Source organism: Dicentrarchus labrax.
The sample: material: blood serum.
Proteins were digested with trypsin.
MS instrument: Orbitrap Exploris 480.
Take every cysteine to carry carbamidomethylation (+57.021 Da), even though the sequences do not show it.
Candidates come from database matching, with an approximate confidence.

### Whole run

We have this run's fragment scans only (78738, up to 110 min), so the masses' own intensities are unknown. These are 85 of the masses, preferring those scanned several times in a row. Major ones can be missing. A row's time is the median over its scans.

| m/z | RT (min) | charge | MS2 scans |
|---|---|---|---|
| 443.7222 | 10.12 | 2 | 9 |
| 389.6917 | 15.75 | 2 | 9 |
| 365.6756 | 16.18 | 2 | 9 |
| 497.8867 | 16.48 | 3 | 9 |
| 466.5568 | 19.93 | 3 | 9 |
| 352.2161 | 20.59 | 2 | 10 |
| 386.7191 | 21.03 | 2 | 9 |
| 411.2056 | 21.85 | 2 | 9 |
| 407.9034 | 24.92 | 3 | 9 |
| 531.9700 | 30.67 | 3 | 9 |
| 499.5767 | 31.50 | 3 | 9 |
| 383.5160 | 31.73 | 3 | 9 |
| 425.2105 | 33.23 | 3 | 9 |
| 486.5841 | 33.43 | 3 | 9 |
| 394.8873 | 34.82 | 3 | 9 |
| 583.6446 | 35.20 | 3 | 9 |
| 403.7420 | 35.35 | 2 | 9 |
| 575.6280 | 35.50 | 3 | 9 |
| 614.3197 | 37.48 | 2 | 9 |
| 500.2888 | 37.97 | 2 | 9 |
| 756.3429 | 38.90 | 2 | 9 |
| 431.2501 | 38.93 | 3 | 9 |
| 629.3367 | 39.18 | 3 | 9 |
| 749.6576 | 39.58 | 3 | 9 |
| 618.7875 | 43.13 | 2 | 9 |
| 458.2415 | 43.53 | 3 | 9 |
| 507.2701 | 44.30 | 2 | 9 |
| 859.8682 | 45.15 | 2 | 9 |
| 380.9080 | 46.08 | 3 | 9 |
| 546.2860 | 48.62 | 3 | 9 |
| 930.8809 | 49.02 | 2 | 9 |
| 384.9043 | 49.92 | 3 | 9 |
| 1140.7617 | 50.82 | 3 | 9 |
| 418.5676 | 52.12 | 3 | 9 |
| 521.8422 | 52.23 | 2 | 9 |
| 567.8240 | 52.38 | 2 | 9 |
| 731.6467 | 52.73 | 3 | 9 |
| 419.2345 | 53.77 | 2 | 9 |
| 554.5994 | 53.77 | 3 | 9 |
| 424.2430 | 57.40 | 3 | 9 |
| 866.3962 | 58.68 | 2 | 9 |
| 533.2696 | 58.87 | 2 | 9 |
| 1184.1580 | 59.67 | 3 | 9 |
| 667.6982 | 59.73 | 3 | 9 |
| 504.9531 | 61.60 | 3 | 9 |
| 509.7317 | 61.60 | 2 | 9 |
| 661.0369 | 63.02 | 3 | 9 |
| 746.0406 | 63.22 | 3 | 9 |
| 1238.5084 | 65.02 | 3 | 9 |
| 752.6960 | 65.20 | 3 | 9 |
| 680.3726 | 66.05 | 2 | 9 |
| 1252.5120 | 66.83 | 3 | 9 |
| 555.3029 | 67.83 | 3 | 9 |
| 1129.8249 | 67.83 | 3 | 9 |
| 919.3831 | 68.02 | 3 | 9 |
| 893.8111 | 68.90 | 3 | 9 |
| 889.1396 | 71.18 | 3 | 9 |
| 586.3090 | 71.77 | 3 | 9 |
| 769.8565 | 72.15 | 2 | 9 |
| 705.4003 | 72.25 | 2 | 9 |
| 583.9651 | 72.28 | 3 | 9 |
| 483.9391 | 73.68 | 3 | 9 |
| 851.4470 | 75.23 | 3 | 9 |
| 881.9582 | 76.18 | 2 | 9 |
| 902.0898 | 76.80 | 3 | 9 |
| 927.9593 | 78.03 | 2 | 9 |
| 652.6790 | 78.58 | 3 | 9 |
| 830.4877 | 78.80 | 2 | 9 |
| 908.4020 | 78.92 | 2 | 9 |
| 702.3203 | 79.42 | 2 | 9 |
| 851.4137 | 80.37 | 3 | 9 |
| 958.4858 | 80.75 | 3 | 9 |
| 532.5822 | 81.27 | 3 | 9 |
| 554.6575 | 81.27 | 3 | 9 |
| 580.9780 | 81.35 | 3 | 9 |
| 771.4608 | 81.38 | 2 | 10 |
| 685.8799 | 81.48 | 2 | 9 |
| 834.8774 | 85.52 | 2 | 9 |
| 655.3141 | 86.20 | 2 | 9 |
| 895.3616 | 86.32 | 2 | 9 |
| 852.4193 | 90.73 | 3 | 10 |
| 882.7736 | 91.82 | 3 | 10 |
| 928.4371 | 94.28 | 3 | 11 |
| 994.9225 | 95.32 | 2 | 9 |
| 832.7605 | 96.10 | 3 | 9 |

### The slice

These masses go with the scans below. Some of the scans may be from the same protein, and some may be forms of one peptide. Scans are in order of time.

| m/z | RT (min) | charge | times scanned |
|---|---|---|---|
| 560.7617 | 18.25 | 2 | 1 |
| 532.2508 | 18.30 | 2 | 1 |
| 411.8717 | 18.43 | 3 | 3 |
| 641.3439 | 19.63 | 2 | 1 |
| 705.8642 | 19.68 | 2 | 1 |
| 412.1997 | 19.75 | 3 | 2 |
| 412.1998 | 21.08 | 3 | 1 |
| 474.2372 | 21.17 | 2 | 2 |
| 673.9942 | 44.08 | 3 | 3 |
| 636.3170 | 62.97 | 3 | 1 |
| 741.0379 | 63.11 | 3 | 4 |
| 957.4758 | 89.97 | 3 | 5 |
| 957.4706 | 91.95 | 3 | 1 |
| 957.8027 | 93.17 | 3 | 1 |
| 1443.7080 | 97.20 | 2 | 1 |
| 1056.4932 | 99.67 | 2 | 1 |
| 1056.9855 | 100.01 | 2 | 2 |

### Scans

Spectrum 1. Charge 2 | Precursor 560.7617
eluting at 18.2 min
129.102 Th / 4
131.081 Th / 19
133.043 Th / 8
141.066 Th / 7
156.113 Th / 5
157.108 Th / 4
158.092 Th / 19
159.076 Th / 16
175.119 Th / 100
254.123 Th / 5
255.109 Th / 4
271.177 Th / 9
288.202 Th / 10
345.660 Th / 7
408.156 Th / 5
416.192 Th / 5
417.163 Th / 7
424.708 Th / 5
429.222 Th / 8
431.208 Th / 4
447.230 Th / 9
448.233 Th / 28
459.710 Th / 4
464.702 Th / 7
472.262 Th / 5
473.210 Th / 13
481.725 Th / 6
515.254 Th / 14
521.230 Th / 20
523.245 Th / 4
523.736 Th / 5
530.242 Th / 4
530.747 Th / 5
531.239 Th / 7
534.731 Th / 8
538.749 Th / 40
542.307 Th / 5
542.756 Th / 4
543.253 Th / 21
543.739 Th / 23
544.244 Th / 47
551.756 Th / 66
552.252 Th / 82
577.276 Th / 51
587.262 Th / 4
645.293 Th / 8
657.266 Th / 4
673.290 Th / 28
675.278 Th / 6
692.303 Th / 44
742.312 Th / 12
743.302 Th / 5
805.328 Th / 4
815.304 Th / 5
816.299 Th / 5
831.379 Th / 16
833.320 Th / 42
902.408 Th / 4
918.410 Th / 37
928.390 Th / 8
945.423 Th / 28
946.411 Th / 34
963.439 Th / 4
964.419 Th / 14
Fragment assignments:
175.119 y1+
288.202 y2+
448.233 y3+
577.276 y4+
692.303 y5+
424.708 y6++
481.725 y7++
159.076 b2+
429.222 b4+
544.244 b5+
673.290 b6+
833.320 b7+
417.163 b7++
946.411 b8+
157.108 y1-H2O+
158.092 y1-NH3+
271.177 y2-NH3+
431.208 y3-NH3+
675.278 y5-NH3+
831.379 y6-NH3+
416.192 y6-NH3++
945.423 y7-NH3+
473.210 y7-NH3++
523.245 y8-H2O++
523.736 y8-NH3++
141.066 b2-H2O+
255.109 b3-H2O+
815.304 b7-H2O+
816.299 b7-NH3+
408.156 b7-H2O++
928.390 b8-H2O+
464.702 b8-H2O++
131.081 a2+
645.293 a6+
805.328 a7+
918.410 a8+
551.756 precursor-H2O++
552.252 precursor-NH3++
133.043 immonium C(cam)
Best hit: GTNRDECIR - 99%

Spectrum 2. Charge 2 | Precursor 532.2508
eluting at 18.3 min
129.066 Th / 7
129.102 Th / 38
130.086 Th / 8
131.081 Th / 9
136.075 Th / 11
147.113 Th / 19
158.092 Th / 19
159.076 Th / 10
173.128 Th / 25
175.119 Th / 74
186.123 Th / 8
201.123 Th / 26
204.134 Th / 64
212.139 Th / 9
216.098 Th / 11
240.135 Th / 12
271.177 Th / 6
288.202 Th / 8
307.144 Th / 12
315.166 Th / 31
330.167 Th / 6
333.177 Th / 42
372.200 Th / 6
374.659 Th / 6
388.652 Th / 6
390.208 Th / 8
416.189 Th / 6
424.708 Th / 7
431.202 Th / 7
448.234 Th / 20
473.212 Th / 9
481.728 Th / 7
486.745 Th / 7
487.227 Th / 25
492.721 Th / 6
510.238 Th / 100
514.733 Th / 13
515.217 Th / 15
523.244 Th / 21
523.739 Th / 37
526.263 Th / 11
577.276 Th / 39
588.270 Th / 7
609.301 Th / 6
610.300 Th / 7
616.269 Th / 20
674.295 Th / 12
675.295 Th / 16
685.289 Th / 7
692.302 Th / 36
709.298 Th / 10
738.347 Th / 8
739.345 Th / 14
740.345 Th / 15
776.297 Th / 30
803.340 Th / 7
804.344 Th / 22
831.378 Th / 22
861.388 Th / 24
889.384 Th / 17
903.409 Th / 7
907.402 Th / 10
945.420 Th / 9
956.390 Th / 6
Compared with scan 1, this peptide measures about 57.02 Da lighter. Recurring here: scan 1's y1+, y2+, y3+, y4+, y5+, y6++ and y7++. Moved by the same mass, divided by the ion's charge: that scan's b4+ to 372.200 (b3+ here), b5+ to 487.227 (b4+ here), b6+ to 616.269 (b5+ here), b7+ to 776.297 (b6+ here), b7++ to 388.652 (b6++ here).
Fragment assignments:
175.119 y1+
288.202 y2+
448.234 y3+
577.276 y4+
692.302 y5+
424.708 y6++
481.728 y7++
216.098 b2+
372.200 b3+
487.227 b4+
616.269 b5+
776.297 b6+
388.652 b6++
889.384 b7+
158.092 y1-NH3+
271.177 y2-NH3+
431.202 y3-NH3+
674.295 y5-H2O+
831.378 y6-NH3+
416.189 y6-NH3++
945.420 y7-NH3+
473.212 y7-NH3++
588.270 a5+
861.388 a7+
523.244 precursor-H2O++
523.739 precursor-NH3++
515.217 int(NRDE)
Best hit: TNRDECIR - 99%

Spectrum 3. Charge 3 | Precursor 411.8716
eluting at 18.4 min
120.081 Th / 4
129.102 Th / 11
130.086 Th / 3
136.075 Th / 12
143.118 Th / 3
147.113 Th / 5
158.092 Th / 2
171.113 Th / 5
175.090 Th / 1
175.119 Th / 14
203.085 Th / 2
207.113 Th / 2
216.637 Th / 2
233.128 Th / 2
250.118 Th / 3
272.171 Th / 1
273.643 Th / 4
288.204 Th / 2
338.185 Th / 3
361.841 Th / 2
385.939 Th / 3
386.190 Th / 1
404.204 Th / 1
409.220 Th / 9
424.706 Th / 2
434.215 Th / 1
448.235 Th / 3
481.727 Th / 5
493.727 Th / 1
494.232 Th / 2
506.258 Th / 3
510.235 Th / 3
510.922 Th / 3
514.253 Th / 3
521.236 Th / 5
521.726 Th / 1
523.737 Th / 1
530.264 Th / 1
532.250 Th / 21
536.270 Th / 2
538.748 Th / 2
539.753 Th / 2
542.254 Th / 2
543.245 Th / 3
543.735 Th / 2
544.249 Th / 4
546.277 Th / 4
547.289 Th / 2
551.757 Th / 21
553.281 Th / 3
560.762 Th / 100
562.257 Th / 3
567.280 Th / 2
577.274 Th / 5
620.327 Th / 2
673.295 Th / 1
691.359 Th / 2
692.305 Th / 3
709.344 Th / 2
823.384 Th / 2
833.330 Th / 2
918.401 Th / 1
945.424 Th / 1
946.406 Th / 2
Compared with scan 1, the neutral mass is about 113.08 Da heavier. Shared peaks include that scan's y1+, y2+, y3+, y4+, y5+, y6++ and y7++. Moved by the same mass: scan 1's b7+ to 946.406 (b8+ here).
Fragment assignments:
175.119 y1+
288.204 y2+
448.235 y3+
577.274 y4+
692.305 y5+
424.706 y6++
481.727 y7++
532.250 y8++
560.762 y9++
171.113 b2+
946.406 b8+
158.092 y1-NH3+
945.424 y7-NH3+
523.737 y8-NH3++
551.757 y9-H2O++
143.118 a2+
Best hit: LGTNRDECIR - 99%

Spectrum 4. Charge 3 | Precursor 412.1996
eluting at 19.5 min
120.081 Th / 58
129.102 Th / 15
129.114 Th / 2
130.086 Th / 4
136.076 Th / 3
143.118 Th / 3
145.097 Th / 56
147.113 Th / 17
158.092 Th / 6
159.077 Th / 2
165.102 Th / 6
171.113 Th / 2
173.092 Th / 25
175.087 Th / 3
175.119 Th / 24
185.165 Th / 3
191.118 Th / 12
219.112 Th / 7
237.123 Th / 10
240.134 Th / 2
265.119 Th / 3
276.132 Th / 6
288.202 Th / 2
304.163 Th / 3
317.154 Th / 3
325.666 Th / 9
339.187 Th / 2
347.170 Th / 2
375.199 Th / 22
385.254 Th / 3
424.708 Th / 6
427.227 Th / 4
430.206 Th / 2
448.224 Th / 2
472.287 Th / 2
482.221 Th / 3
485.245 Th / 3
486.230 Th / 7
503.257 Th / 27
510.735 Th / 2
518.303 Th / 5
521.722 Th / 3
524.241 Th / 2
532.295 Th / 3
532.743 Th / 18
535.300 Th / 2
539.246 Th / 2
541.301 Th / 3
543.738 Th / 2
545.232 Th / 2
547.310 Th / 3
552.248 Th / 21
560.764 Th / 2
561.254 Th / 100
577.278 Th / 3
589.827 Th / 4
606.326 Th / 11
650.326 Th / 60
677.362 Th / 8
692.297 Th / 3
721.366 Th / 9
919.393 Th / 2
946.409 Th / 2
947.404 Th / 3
Against scan 3, the neutral mass is about 0.98 Da heavier. Recurring here: that scan's b2+, y1+, y2+, y4+, y5+ and y6++. Shifted by that mass, divided by the ion's charge: that scan's y7++ to 482.221, y8++ to 532.743, y9++ to 561.254.
Fragment assignments:
175.119 y1+
288.202 y2+
577.278 y4+
692.297 y5+
424.708 y6++
482.221 y7++
532.743 y8++
561.254 y9++
171.113 b2+
158.092 y1-NH3+
946.409 y7-NH3+
552.248 y9-H2O++
143.118 a2+
430.206 int(GTN(deam)R)
129.114 immonium R
Best hit: LGTN(deam)RDECIR - 99%

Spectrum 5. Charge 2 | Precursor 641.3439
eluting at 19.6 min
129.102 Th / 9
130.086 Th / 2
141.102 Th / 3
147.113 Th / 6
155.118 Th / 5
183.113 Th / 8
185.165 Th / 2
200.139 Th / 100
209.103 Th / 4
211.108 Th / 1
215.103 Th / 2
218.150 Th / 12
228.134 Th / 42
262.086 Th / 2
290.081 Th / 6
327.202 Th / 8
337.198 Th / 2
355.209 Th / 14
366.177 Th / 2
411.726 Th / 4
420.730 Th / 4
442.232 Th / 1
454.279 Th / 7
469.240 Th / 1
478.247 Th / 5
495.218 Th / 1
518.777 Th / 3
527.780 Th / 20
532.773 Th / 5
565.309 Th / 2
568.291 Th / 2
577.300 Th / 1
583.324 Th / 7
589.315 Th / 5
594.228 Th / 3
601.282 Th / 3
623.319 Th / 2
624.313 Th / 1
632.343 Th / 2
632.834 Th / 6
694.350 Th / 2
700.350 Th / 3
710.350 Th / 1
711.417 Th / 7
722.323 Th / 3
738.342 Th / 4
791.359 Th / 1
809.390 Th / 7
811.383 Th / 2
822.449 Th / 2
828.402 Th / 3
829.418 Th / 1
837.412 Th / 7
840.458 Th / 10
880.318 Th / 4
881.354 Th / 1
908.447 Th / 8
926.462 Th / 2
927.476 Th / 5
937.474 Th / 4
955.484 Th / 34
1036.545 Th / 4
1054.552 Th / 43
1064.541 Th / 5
Fragment assignments:
147.113 y1+
218.150 y2+
355.209 y3+
454.279 y4+
583.324 y5+
711.417 y6+
840.458 y7+
420.730 y7++
955.484 y8+
478.247 y8++
1054.552 y9+
527.780 y9++
228.134 b2+
327.202 b3+
442.232 b4+
828.402 b7+
927.476 b8+
1064.541 b9+
532.773 b9++
568.291 b10++
129.102 y1-H2O+
130.086 y1-NH3+
337.198 y3-H2O+
565.309 y5-H2O+
822.449 y7-H2O+
411.726 y7-H2O++
937.474 y8-H2O+
469.240 y8-H2O++
1036.545 y9-H2O+
518.777 y9-H2O++
211.108 b2-NH3+
811.383 b7-NH3+
200.139 a2+
632.343 precursor-H2O++
632.834 precursor-NH3++
209.103 int(HA)
215.103 int(VD)
366.177 int(EVH)
Best hit: NIVDEKEVHAK - 99%

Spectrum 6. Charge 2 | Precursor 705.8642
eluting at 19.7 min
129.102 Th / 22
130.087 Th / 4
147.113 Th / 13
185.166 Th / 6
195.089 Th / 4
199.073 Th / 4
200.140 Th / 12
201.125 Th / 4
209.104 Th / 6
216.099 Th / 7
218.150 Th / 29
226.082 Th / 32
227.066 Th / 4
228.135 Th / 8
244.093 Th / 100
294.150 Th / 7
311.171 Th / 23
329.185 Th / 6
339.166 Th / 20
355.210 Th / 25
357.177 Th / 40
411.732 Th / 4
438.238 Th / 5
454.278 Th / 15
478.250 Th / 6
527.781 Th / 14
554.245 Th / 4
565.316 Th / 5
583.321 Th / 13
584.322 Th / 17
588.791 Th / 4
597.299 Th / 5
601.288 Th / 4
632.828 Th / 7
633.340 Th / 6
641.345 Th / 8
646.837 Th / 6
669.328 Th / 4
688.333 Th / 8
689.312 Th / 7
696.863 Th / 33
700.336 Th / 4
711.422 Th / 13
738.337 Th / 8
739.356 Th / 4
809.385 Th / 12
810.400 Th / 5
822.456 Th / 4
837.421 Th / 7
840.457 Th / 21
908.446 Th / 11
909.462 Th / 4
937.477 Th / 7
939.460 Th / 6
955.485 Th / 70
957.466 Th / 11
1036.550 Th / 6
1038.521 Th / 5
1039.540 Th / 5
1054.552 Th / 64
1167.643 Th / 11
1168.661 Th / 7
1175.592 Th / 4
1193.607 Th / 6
Relative to scan 5, the neutral mass is about 129.04 Da heavier. The peaks in common include scan 5's y4+, y5+, y6+, y7+, y8+, y8++, y9+ and y9++. Moved by the same mass, divided by the ion's charge: that scan's b2+ to 357.177 (b3+ here), b9++ to 597.299 (b10++ here).
Fragment assignments:
147.113 y1+
218.150 y2+
355.210 y3+
454.278 y4+
583.321 y5+
711.422 y6+
840.457 y7+
955.485 y8+
478.250 y8++
1054.552 y9+
527.781 y9++
1167.643 y10+
584.322 y10++
641.345 y11++
244.093 b2+
357.177 b3+
597.299 b10++
129.102 y1-H2O+
130.087 y1-NH3+
200.140 y2-H2O+
201.125 y2-NH3+
565.316 y5-H2O+
822.456 y7-H2O+
411.732 y7-H2O++
937.477 y8-H2O+
1036.550 y9-H2O+
632.828 y11-NH3++
226.082 b2-H2O+
227.066 b2-NH3+
339.166 b3-H2O+
438.238 b4-H2O+
554.245 b5-NH3+
810.400 b7-H2O+
1038.521 b9-H2O+
216.099 a2+
329.185 a3+
696.863 precursor-H2O++
209.104 int(HA)
228.135 int(NI)
Best hit: ENIVDEKEVHAK - 99%

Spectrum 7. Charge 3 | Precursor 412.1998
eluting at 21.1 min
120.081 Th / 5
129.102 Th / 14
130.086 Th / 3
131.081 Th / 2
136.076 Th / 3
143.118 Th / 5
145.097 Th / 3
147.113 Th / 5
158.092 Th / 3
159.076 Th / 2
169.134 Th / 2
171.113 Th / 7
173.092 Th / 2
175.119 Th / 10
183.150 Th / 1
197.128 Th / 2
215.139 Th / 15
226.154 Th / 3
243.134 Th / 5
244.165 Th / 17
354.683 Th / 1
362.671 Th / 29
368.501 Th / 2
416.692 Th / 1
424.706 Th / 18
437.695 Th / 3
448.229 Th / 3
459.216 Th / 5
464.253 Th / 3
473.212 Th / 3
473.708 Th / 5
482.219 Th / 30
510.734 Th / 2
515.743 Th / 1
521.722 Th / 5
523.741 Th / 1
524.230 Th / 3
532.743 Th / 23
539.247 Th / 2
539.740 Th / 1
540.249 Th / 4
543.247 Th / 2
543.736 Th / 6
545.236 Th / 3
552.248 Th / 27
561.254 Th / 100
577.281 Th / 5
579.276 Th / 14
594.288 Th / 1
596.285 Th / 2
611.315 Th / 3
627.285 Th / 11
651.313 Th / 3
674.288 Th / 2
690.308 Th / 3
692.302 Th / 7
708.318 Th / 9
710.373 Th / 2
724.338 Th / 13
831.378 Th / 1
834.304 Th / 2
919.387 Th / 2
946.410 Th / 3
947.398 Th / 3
Same precursor as scan 4, but 2 min later. Shared peaks include that scan's b2+, y1+, y4+, y5+, y6++, y7++, y8++ and y9++.
Fragment assignments:
175.119 y1+
448.229 y3+
577.281 y4+
692.302 y5+
424.706 y6++
482.219 y7++
532.743 y8++
561.254 y9++
171.113 b2+
947.398 b8+
158.092 y1-NH3+
674.288 y5-H2O+
831.378 y6-NH3+
946.410 y7-NH3+
473.212 y7-H2O++
473.708 y7-NH3++
523.741 y8-H2O++
524.230 y8-NH3++
552.248 y9-H2O++
143.118 a2+
244.165 a3+
131.081 int(GT-CO)
159.076 int(GT)
Best hit: LGTN(deam)RDECIR - 99%

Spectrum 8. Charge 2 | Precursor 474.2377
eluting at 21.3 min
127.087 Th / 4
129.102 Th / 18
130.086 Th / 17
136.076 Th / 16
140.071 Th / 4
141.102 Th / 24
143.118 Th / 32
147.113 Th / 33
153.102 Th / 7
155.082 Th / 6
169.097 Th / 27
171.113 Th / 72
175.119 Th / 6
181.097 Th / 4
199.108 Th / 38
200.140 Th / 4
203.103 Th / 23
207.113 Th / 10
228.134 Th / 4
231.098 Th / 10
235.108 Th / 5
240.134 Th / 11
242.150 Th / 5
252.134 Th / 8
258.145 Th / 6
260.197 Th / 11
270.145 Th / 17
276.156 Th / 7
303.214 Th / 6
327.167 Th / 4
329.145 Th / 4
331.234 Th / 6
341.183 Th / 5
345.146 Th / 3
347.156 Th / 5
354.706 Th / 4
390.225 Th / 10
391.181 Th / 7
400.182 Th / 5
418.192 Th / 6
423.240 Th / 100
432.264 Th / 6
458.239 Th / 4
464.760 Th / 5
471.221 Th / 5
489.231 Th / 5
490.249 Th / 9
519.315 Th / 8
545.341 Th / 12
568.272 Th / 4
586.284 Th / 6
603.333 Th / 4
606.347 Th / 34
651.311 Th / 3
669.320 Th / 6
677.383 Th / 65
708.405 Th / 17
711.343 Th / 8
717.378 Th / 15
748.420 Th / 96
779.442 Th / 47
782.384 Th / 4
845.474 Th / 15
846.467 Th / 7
Fragment assignments:
147.113 y1+
276.156 y2+
391.181 y3+
490.249 y4+
603.333 y5+
717.378 y6+
231.098 b2+
345.146 b3+
129.102 y1-H2O+
130.086 y1-NH3+
258.145 y2-H2O+
203.103 a2+
Best hit: TENIVDEK - 90%

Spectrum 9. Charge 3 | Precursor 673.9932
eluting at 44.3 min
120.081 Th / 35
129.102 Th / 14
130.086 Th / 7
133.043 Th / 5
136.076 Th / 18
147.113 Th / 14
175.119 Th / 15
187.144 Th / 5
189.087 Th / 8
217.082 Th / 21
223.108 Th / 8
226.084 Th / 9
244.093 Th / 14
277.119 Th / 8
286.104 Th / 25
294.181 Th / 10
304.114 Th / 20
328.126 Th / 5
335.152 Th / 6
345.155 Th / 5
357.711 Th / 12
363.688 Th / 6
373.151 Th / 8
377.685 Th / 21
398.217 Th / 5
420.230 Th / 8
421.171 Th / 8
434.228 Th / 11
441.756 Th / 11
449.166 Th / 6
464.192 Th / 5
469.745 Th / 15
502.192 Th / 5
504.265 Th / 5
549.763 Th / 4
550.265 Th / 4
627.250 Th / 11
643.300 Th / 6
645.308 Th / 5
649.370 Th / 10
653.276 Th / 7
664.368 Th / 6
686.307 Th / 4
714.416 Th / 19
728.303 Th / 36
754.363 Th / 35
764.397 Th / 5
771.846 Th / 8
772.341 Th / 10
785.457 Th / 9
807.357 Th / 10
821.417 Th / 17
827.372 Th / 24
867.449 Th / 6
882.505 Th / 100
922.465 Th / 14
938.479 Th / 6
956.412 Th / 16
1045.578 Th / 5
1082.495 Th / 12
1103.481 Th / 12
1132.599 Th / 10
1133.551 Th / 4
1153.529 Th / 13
Fragment assignments:
147.113 y1+
294.181 y2+
649.370 y7+
764.397 y8+
821.417 y9+
922.465 y10+
1082.495 y11+
1153.529 y12+
754.363 b6+
377.685 b6++
867.449 b7+
434.228 b7++
938.479 b8+
469.745 b8++
549.763 b9++
686.307 b12++
771.846 b15++
807.357 b16++
129.102 y1-H2O+
130.086 y1-NH3+
120.081 immonium F
133.043 immonium C(cam)
550.265 b9++ 13C
772.341 b15++ 13C
Best hit: TPFRDHIACTGDGGGALFK - 99%
Further peaks fit a co-eluting peptide: ENFEVTYECR (2+, m/z 673.79): y1+ 175.119, b2+ 244.093, y2+ 335.152, y3+ 464.192, y5+ 728.303, y6+ 827.372, y7+ 956.412, y8+ 1103.481

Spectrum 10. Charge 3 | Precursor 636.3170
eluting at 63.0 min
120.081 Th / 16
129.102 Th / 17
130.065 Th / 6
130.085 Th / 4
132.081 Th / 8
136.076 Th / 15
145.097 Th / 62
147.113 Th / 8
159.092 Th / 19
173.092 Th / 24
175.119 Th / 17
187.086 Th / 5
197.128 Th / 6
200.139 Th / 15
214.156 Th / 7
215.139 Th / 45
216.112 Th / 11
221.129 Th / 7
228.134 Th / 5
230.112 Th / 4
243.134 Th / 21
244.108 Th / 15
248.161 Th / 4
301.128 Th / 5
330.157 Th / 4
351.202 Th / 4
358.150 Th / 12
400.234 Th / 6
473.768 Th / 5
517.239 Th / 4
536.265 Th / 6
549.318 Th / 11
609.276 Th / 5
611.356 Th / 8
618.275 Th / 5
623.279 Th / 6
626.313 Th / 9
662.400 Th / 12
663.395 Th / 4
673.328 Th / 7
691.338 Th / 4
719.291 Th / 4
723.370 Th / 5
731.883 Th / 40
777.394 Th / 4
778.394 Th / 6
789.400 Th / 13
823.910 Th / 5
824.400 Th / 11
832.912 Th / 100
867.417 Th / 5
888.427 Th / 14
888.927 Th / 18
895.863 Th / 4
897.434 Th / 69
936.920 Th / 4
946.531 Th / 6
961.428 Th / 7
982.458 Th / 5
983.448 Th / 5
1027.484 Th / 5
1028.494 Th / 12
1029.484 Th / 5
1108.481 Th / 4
Fragment assignments:
175.119 y1+
549.318 y4+
662.400 y5+
400.234 y6++
946.531 y7+
473.768 y7++
731.883 y12++
789.400 y13++
832.912 y14++
897.434 y15++
243.134 b2+
961.428 b9+
1108.481 b10+
623.279 b11++
723.370 y12-NH3++
823.910 y14-H2O++
824.400 y14-NH3++
888.427 y15-H2O++
888.927 y15-NH3++
215.139 a2+
200.139 int(IN-CO)
228.134 int(IN)
120.081 immonium F
Best hit: IESDGTSRDFHINLFR - 99%

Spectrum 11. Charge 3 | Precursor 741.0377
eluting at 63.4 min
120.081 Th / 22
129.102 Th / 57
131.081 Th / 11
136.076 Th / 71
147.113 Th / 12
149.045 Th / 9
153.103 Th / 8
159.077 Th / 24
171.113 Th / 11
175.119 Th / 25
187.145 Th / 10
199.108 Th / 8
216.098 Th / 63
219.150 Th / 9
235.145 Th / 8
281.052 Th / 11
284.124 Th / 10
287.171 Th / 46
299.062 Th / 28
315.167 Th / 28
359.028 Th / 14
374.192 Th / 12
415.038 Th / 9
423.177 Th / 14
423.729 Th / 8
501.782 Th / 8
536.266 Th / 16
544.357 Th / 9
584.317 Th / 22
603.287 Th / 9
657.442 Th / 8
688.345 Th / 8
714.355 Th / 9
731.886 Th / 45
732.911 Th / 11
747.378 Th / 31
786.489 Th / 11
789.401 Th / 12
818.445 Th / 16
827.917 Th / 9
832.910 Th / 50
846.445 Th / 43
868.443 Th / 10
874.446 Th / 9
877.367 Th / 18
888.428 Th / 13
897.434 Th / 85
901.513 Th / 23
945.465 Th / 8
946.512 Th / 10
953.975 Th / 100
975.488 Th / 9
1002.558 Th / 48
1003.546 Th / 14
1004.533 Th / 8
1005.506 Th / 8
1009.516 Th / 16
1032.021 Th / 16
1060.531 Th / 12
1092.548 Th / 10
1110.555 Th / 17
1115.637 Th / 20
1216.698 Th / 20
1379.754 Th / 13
Against scan 10, the neutral mass is about 314.16 Da heavier. Shared peaks include that scan's y1+, y12++, y13++, y14++ and y15++.
Fragment assignments:
175.119 y1+
731.886 y12++
789.401 y13++
832.910 y14++
897.434 y15++
953.975 y16++
1032.021 y18++
688.345 y18+++
1060.531 y19++
159.077 b2+
216.098 b3+
315.167 b4+
888.428 y15-H2O++
945.465 y16-NH3++
131.081 a2+
287.171 a4+
120.081 immonium F
Best hit: TGGVIESDGTSRDFHINLFR - 99%

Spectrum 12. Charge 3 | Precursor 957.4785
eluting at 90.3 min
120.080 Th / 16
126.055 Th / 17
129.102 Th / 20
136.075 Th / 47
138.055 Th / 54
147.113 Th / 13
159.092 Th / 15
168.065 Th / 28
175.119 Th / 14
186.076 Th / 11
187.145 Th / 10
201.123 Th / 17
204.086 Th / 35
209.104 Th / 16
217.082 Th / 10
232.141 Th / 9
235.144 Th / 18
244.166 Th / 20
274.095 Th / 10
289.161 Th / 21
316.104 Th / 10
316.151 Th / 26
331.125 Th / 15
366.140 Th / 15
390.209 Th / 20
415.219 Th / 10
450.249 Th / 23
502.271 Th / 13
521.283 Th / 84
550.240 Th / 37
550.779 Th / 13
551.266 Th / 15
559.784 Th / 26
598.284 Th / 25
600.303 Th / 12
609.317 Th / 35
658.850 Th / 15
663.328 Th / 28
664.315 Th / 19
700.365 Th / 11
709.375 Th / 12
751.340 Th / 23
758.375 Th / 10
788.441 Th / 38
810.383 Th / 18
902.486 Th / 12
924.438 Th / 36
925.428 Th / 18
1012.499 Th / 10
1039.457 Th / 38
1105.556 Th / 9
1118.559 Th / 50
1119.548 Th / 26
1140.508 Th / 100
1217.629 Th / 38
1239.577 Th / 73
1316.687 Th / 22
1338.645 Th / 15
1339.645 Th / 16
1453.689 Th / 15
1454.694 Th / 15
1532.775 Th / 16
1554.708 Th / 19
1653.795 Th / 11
Fragment assignments:
175.119 y1+
232.141 y2+
289.161 y3+
390.209 y4+
550.240 y5+
663.328 y6+
924.438 y8+
1039.457 y9+
1140.508 y10+
1239.577 y11+
1338.645 y12+
1554.708 y14+
1653.795 y15+
209.104 b2+
450.249 b4+
521.283 b5+
788.441 b8+
902.486 b9+
502.271 b10++
1118.559 b11+
559.784 b11++
1217.629 b12+
609.317 b12++
1316.687 b13+
658.850 b13++
709.375 b14++
1532.775 b15+
550.779 b11-H2O++
551.266 b11-NH3++
700.365 b14-H2O++
758.375 b15-NH3++
1339.645 b26-H2O++
201.123 int(VT)
217.082 int(TD)
316.151 int(TDV)
331.125 int(NTD)
415.219 int(TDVV)
598.284 int(PGINTD)
120.080 immonium F
Best hit: HALQAPGINTDVVTDVVTDNFLCTGGR - 99%

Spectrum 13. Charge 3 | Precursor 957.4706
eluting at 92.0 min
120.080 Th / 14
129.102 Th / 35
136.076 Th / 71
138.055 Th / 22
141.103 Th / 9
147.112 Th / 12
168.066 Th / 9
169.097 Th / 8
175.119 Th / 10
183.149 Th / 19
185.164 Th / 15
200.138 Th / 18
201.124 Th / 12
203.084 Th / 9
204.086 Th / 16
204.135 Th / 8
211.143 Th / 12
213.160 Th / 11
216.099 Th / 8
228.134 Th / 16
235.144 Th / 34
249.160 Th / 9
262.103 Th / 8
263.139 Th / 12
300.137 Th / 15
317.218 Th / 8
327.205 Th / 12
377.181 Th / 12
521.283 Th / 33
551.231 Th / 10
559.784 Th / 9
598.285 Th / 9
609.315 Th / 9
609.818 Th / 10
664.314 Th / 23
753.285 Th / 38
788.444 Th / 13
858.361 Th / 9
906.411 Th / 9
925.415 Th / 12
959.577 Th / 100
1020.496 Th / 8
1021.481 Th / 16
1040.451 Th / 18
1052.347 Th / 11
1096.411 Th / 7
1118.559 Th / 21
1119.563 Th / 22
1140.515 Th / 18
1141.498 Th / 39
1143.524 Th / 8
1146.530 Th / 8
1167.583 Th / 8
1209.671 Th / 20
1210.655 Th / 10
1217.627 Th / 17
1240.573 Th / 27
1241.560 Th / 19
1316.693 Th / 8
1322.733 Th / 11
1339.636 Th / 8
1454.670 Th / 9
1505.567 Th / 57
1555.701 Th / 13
The same precursor as scan 12, but 2 min later. Shared peaks include scan 12's b8+, b11+, b11++, b12+, b12++, b13+, y1+ and y10+.
Fragment assignments:
175.119 y1+
1140.515 y10+
521.283 b5+
788.444 b8+
1118.559 b11+
559.784 b11++
1217.627 b12+
609.315 b12++
1316.693 b13+
1339.636 b26-H2O++
120.080 immonium F
609.818 b12++ 13C
1119.563 b11+ 13C
Best hit: HALQAPGINTDVVTDVVTDNFLCTGGR - 90%

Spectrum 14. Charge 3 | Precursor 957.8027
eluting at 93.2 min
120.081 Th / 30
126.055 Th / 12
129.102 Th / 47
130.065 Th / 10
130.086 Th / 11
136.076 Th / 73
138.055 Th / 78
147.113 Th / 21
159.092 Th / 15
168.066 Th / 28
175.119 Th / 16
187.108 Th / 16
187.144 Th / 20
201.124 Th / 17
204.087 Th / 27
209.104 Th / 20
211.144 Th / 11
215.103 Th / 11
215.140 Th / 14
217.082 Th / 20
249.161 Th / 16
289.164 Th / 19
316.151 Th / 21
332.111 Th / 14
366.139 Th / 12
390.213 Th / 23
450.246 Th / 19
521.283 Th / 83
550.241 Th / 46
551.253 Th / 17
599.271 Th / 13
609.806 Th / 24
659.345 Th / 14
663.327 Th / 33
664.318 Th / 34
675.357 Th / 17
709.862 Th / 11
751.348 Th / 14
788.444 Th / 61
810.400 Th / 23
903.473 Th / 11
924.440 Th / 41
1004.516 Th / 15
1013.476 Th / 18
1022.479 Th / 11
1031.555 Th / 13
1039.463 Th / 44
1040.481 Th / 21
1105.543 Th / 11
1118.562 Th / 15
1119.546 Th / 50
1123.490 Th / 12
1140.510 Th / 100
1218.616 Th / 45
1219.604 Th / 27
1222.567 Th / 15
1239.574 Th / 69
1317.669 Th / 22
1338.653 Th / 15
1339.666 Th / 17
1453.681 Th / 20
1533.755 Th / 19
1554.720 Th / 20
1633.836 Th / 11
Against scan 12, the neutral mass is about 0.97 Da heavier. The peaks in common include that scan's y5+, y6+, y8+, y9+, y10+, y11+, y12+ and y14+. Shifted by that mass, divided by the ion's charge: that scan's b9+ to 903.473, b11+ to 1119.546, b12+ to 1218.616, b12++ to 609.806, b13+ to 1317.669.
Fragment assignments:
175.119 y1+
289.164 y3+
390.213 y4+
550.241 y5+
663.327 y6+
810.400 y7+
924.440 y8+
1039.463 y9+
1140.510 y10+
1239.574 y11+
1338.653 y12+
1453.681 y13+
1554.720 y14+
209.104 b2+
450.246 b4+
521.283 b5+
675.357 b7+
788.444 b8+
903.473 b9+
1004.516 b10+
1119.546 b11+
1218.616 b12+
609.806 b12++
1317.669 b13+
659.345 b13++
709.862 b14++
1533.755 b15+
1123.490 y10-NH3+
1222.567 y11-NH3+
187.108 int(DV-CO)
201.124 int(VT)
215.103 int(DV)
217.082 int(N(deam)T)
316.151 int(TDV)
332.111 int(N(deam)TD)
599.271 int(PGIN(deam)TD)
120.081 immonium F
1339.666 y12+ 13C
Best hit: HALQAPGIN(deam)TDVVTDVVTDNFLCTGGR - 99%

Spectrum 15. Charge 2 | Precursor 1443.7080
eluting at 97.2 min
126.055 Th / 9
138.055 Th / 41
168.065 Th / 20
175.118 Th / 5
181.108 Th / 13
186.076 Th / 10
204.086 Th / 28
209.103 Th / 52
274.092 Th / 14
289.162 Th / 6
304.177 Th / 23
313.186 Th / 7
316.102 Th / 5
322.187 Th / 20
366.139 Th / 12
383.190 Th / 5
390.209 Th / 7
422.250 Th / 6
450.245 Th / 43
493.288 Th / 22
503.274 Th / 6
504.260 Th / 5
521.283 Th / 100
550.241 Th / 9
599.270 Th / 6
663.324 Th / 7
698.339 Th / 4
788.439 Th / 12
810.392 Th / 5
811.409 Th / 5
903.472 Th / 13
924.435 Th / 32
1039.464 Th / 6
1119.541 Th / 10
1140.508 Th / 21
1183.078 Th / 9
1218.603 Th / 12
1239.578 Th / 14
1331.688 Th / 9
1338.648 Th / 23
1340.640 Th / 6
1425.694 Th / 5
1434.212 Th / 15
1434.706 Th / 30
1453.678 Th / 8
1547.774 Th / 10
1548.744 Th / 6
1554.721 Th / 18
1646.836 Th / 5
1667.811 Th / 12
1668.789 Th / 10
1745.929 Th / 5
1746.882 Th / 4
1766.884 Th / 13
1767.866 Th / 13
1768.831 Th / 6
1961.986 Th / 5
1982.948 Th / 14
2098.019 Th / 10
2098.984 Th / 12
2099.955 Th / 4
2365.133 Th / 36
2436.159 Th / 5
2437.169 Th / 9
Fragment assignments: no assignments
Best hit: no confident match

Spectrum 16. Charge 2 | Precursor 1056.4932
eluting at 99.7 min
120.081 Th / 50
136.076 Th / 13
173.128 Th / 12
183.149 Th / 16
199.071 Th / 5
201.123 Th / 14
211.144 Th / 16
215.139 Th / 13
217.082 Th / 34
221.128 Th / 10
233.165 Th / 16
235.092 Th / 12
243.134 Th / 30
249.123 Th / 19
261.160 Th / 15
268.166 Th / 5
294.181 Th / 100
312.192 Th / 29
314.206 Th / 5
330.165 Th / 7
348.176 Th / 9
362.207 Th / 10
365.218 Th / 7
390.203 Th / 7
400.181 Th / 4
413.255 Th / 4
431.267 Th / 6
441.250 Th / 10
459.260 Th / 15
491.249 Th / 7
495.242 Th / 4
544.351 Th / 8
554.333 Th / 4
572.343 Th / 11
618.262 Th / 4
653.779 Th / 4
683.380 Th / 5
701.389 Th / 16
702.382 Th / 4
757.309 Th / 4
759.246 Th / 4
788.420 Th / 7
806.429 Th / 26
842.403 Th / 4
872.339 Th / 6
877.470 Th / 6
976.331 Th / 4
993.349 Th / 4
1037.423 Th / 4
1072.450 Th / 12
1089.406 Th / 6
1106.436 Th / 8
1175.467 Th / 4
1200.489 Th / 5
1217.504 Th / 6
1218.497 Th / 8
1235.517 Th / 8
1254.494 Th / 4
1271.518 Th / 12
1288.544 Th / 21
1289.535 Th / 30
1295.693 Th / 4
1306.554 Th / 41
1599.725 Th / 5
Fragment assignments:
235.092 y2+
348.176 y3+
495.242 y4+
806.429 y7+
877.470 y8+
201.123 b2+
314.206 b3+
842.403 b8+
1072.450 b10+
1235.517 b11+
1306.554 b12+
217.082 y2-H2O+
330.165 y3-H2O+
788.420 y7-H2O+
1217.504 b11-H2O+
1218.497 b11-NH3+
1288.544 b12-H2O+
1289.535 b12-NH3+
1599.725 b15-H2O+
173.128 a2+
183.149 int(PL-CO)
211.144 int(PL)
215.139 int(LT)
221.128 int(TF-CO)
233.165 int(FL-CO)
243.134 int(LE)
249.123 int(TF)
261.160 int(FL)
294.181 int(PLT-H2O)
312.192 int(PLT)
362.207 int(LTF)
390.203 int(FLE)
400.181 int(LGND)
459.260 int(PLTF)
491.249 int(TFLE)
572.343 int(PLTFL)
701.389 int(PLTFLE)
120.081 immonium F
136.076 immonium Y
Best hit: SILGNDNQDDYAPLTFLES - 99%

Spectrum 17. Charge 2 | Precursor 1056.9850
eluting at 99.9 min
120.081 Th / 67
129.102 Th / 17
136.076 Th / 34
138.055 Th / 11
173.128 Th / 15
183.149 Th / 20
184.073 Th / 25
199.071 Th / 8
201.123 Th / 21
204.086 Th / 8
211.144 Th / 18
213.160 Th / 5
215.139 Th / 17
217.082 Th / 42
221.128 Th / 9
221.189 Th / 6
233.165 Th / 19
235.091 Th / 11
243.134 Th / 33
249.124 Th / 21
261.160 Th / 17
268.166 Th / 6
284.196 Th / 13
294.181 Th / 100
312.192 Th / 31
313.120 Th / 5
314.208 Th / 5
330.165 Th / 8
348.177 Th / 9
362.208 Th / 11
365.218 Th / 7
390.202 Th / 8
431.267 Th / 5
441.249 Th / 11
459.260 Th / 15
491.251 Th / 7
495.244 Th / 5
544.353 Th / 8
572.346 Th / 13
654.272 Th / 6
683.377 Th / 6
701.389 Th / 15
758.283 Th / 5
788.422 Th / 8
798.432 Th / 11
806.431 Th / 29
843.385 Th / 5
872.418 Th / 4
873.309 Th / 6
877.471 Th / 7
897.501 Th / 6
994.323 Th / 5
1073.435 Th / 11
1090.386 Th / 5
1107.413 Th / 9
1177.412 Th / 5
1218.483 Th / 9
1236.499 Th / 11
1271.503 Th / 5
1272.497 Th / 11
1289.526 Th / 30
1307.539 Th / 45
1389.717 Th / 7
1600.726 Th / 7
Fragment assignments:
235.091 y2+
348.177 y3+
495.244 y4+
806.431 y7+
877.471 y8+
201.123 b2+
314.208 b3+
843.385 b8+
1073.435 b10+
1236.499 b11+
1307.539 b12+
217.082 y2-H2O+
330.165 y3-H2O+
788.422 y7-H2O+
1218.483 b11-H2O+
1289.526 b12-H2O+
1600.726 b15-H2O+
173.128 a2+
284.196 int(ILG)
294.181 int(PLT-H2O)
312.192 int(PLT)
362.208 int(LTF)
390.202 int(FLE)
459.260 int(PLTF)
491.251 int(TFLE)
572.346 int(PLTFL)
701.389 int(PLTFLE)
120.081 immonium F
136.076 immonium Y
Best hit: SILGN(deam)DNQDDYAPLTFLES - 35%; else SILGNDN(deam)QDDYAPLTFLES - 30%; else SILGNDNQ(deam)DDYAPLTFLES - 30%
Same sequence; the site is what is uncertain.

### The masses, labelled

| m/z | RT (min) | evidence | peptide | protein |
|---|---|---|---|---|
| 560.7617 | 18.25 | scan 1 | GTNRDECIR | C3/C5 convertase (A0A8C4EH92) |
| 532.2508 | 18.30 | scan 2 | TNRDECIR | C3/C5 convertase (A0A8C4EH92) |
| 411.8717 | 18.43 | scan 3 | LGTNRDECIR | C3/C5 convertase (A0A8C4EH92) |
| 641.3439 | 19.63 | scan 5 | NIVDEKEVHAK | C3/C5 convertase (A0A8C4EH92) |
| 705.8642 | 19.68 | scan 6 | ENIVDEKEVHAK | C3/C5 convertase (A0A8C4EH92) |
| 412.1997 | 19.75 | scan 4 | LGTN(deam)RDECIR | C3/C5 convertase (A0A8C4EH92) |
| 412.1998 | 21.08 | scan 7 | LGTN(deam)RDECIR | C3/C5 convertase (A0A8C4EH92) |
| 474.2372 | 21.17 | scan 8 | TENIVDEK | C3/C5 convertase (A0A8C4EH92) |
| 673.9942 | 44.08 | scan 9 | TPFRDHIACTGDGGGALFK | C3/C5 convertase (A0A8C4EH92) |
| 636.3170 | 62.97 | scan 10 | IESDGTSRDFHINLFR | C3/C5 convertase (A0A8C4EH92) |
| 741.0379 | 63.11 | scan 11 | TGGVIESDGTSRDFHINLFR | C3/C5 convertase (A0A8C4EH92) |
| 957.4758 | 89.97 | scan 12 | HALQAPGINTDVVTDVVTDNFLCTGGR | C3/C5 convertase (A0A8C4EH92) |
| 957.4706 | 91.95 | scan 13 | HALQAPGINTDVVTDVVTDNFLCTGGR | C3/C5 convertase (A0A8C4EH92) |
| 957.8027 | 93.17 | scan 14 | HALQAPGIN(deam)TDVVTDVVTDNFLCTGGR | C3/C5 convertase (A0A8C4EH92) |
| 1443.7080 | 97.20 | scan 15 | not assigned | - |
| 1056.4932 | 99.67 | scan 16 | SILGNDNQDDYAPLTFLES | C3/C5 convertase (A0A8C4EH92) |
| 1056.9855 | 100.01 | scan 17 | SILGN(deam)DNQDDYAPLTFLES (site uncertain) | C3/C5 convertase (A0A8C4EH92) |

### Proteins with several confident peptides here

- Scans 1, 2, 3, 4, 5, 6, 7, 8, 9, 10, 11, 12, 13, 14, 16 and 17: 11 peptides of C3/C5 convertase (LOC127363596, A0A8C4EH92). These scans cover residues 641-709, 731-750 and 757-775 of its 775 residues.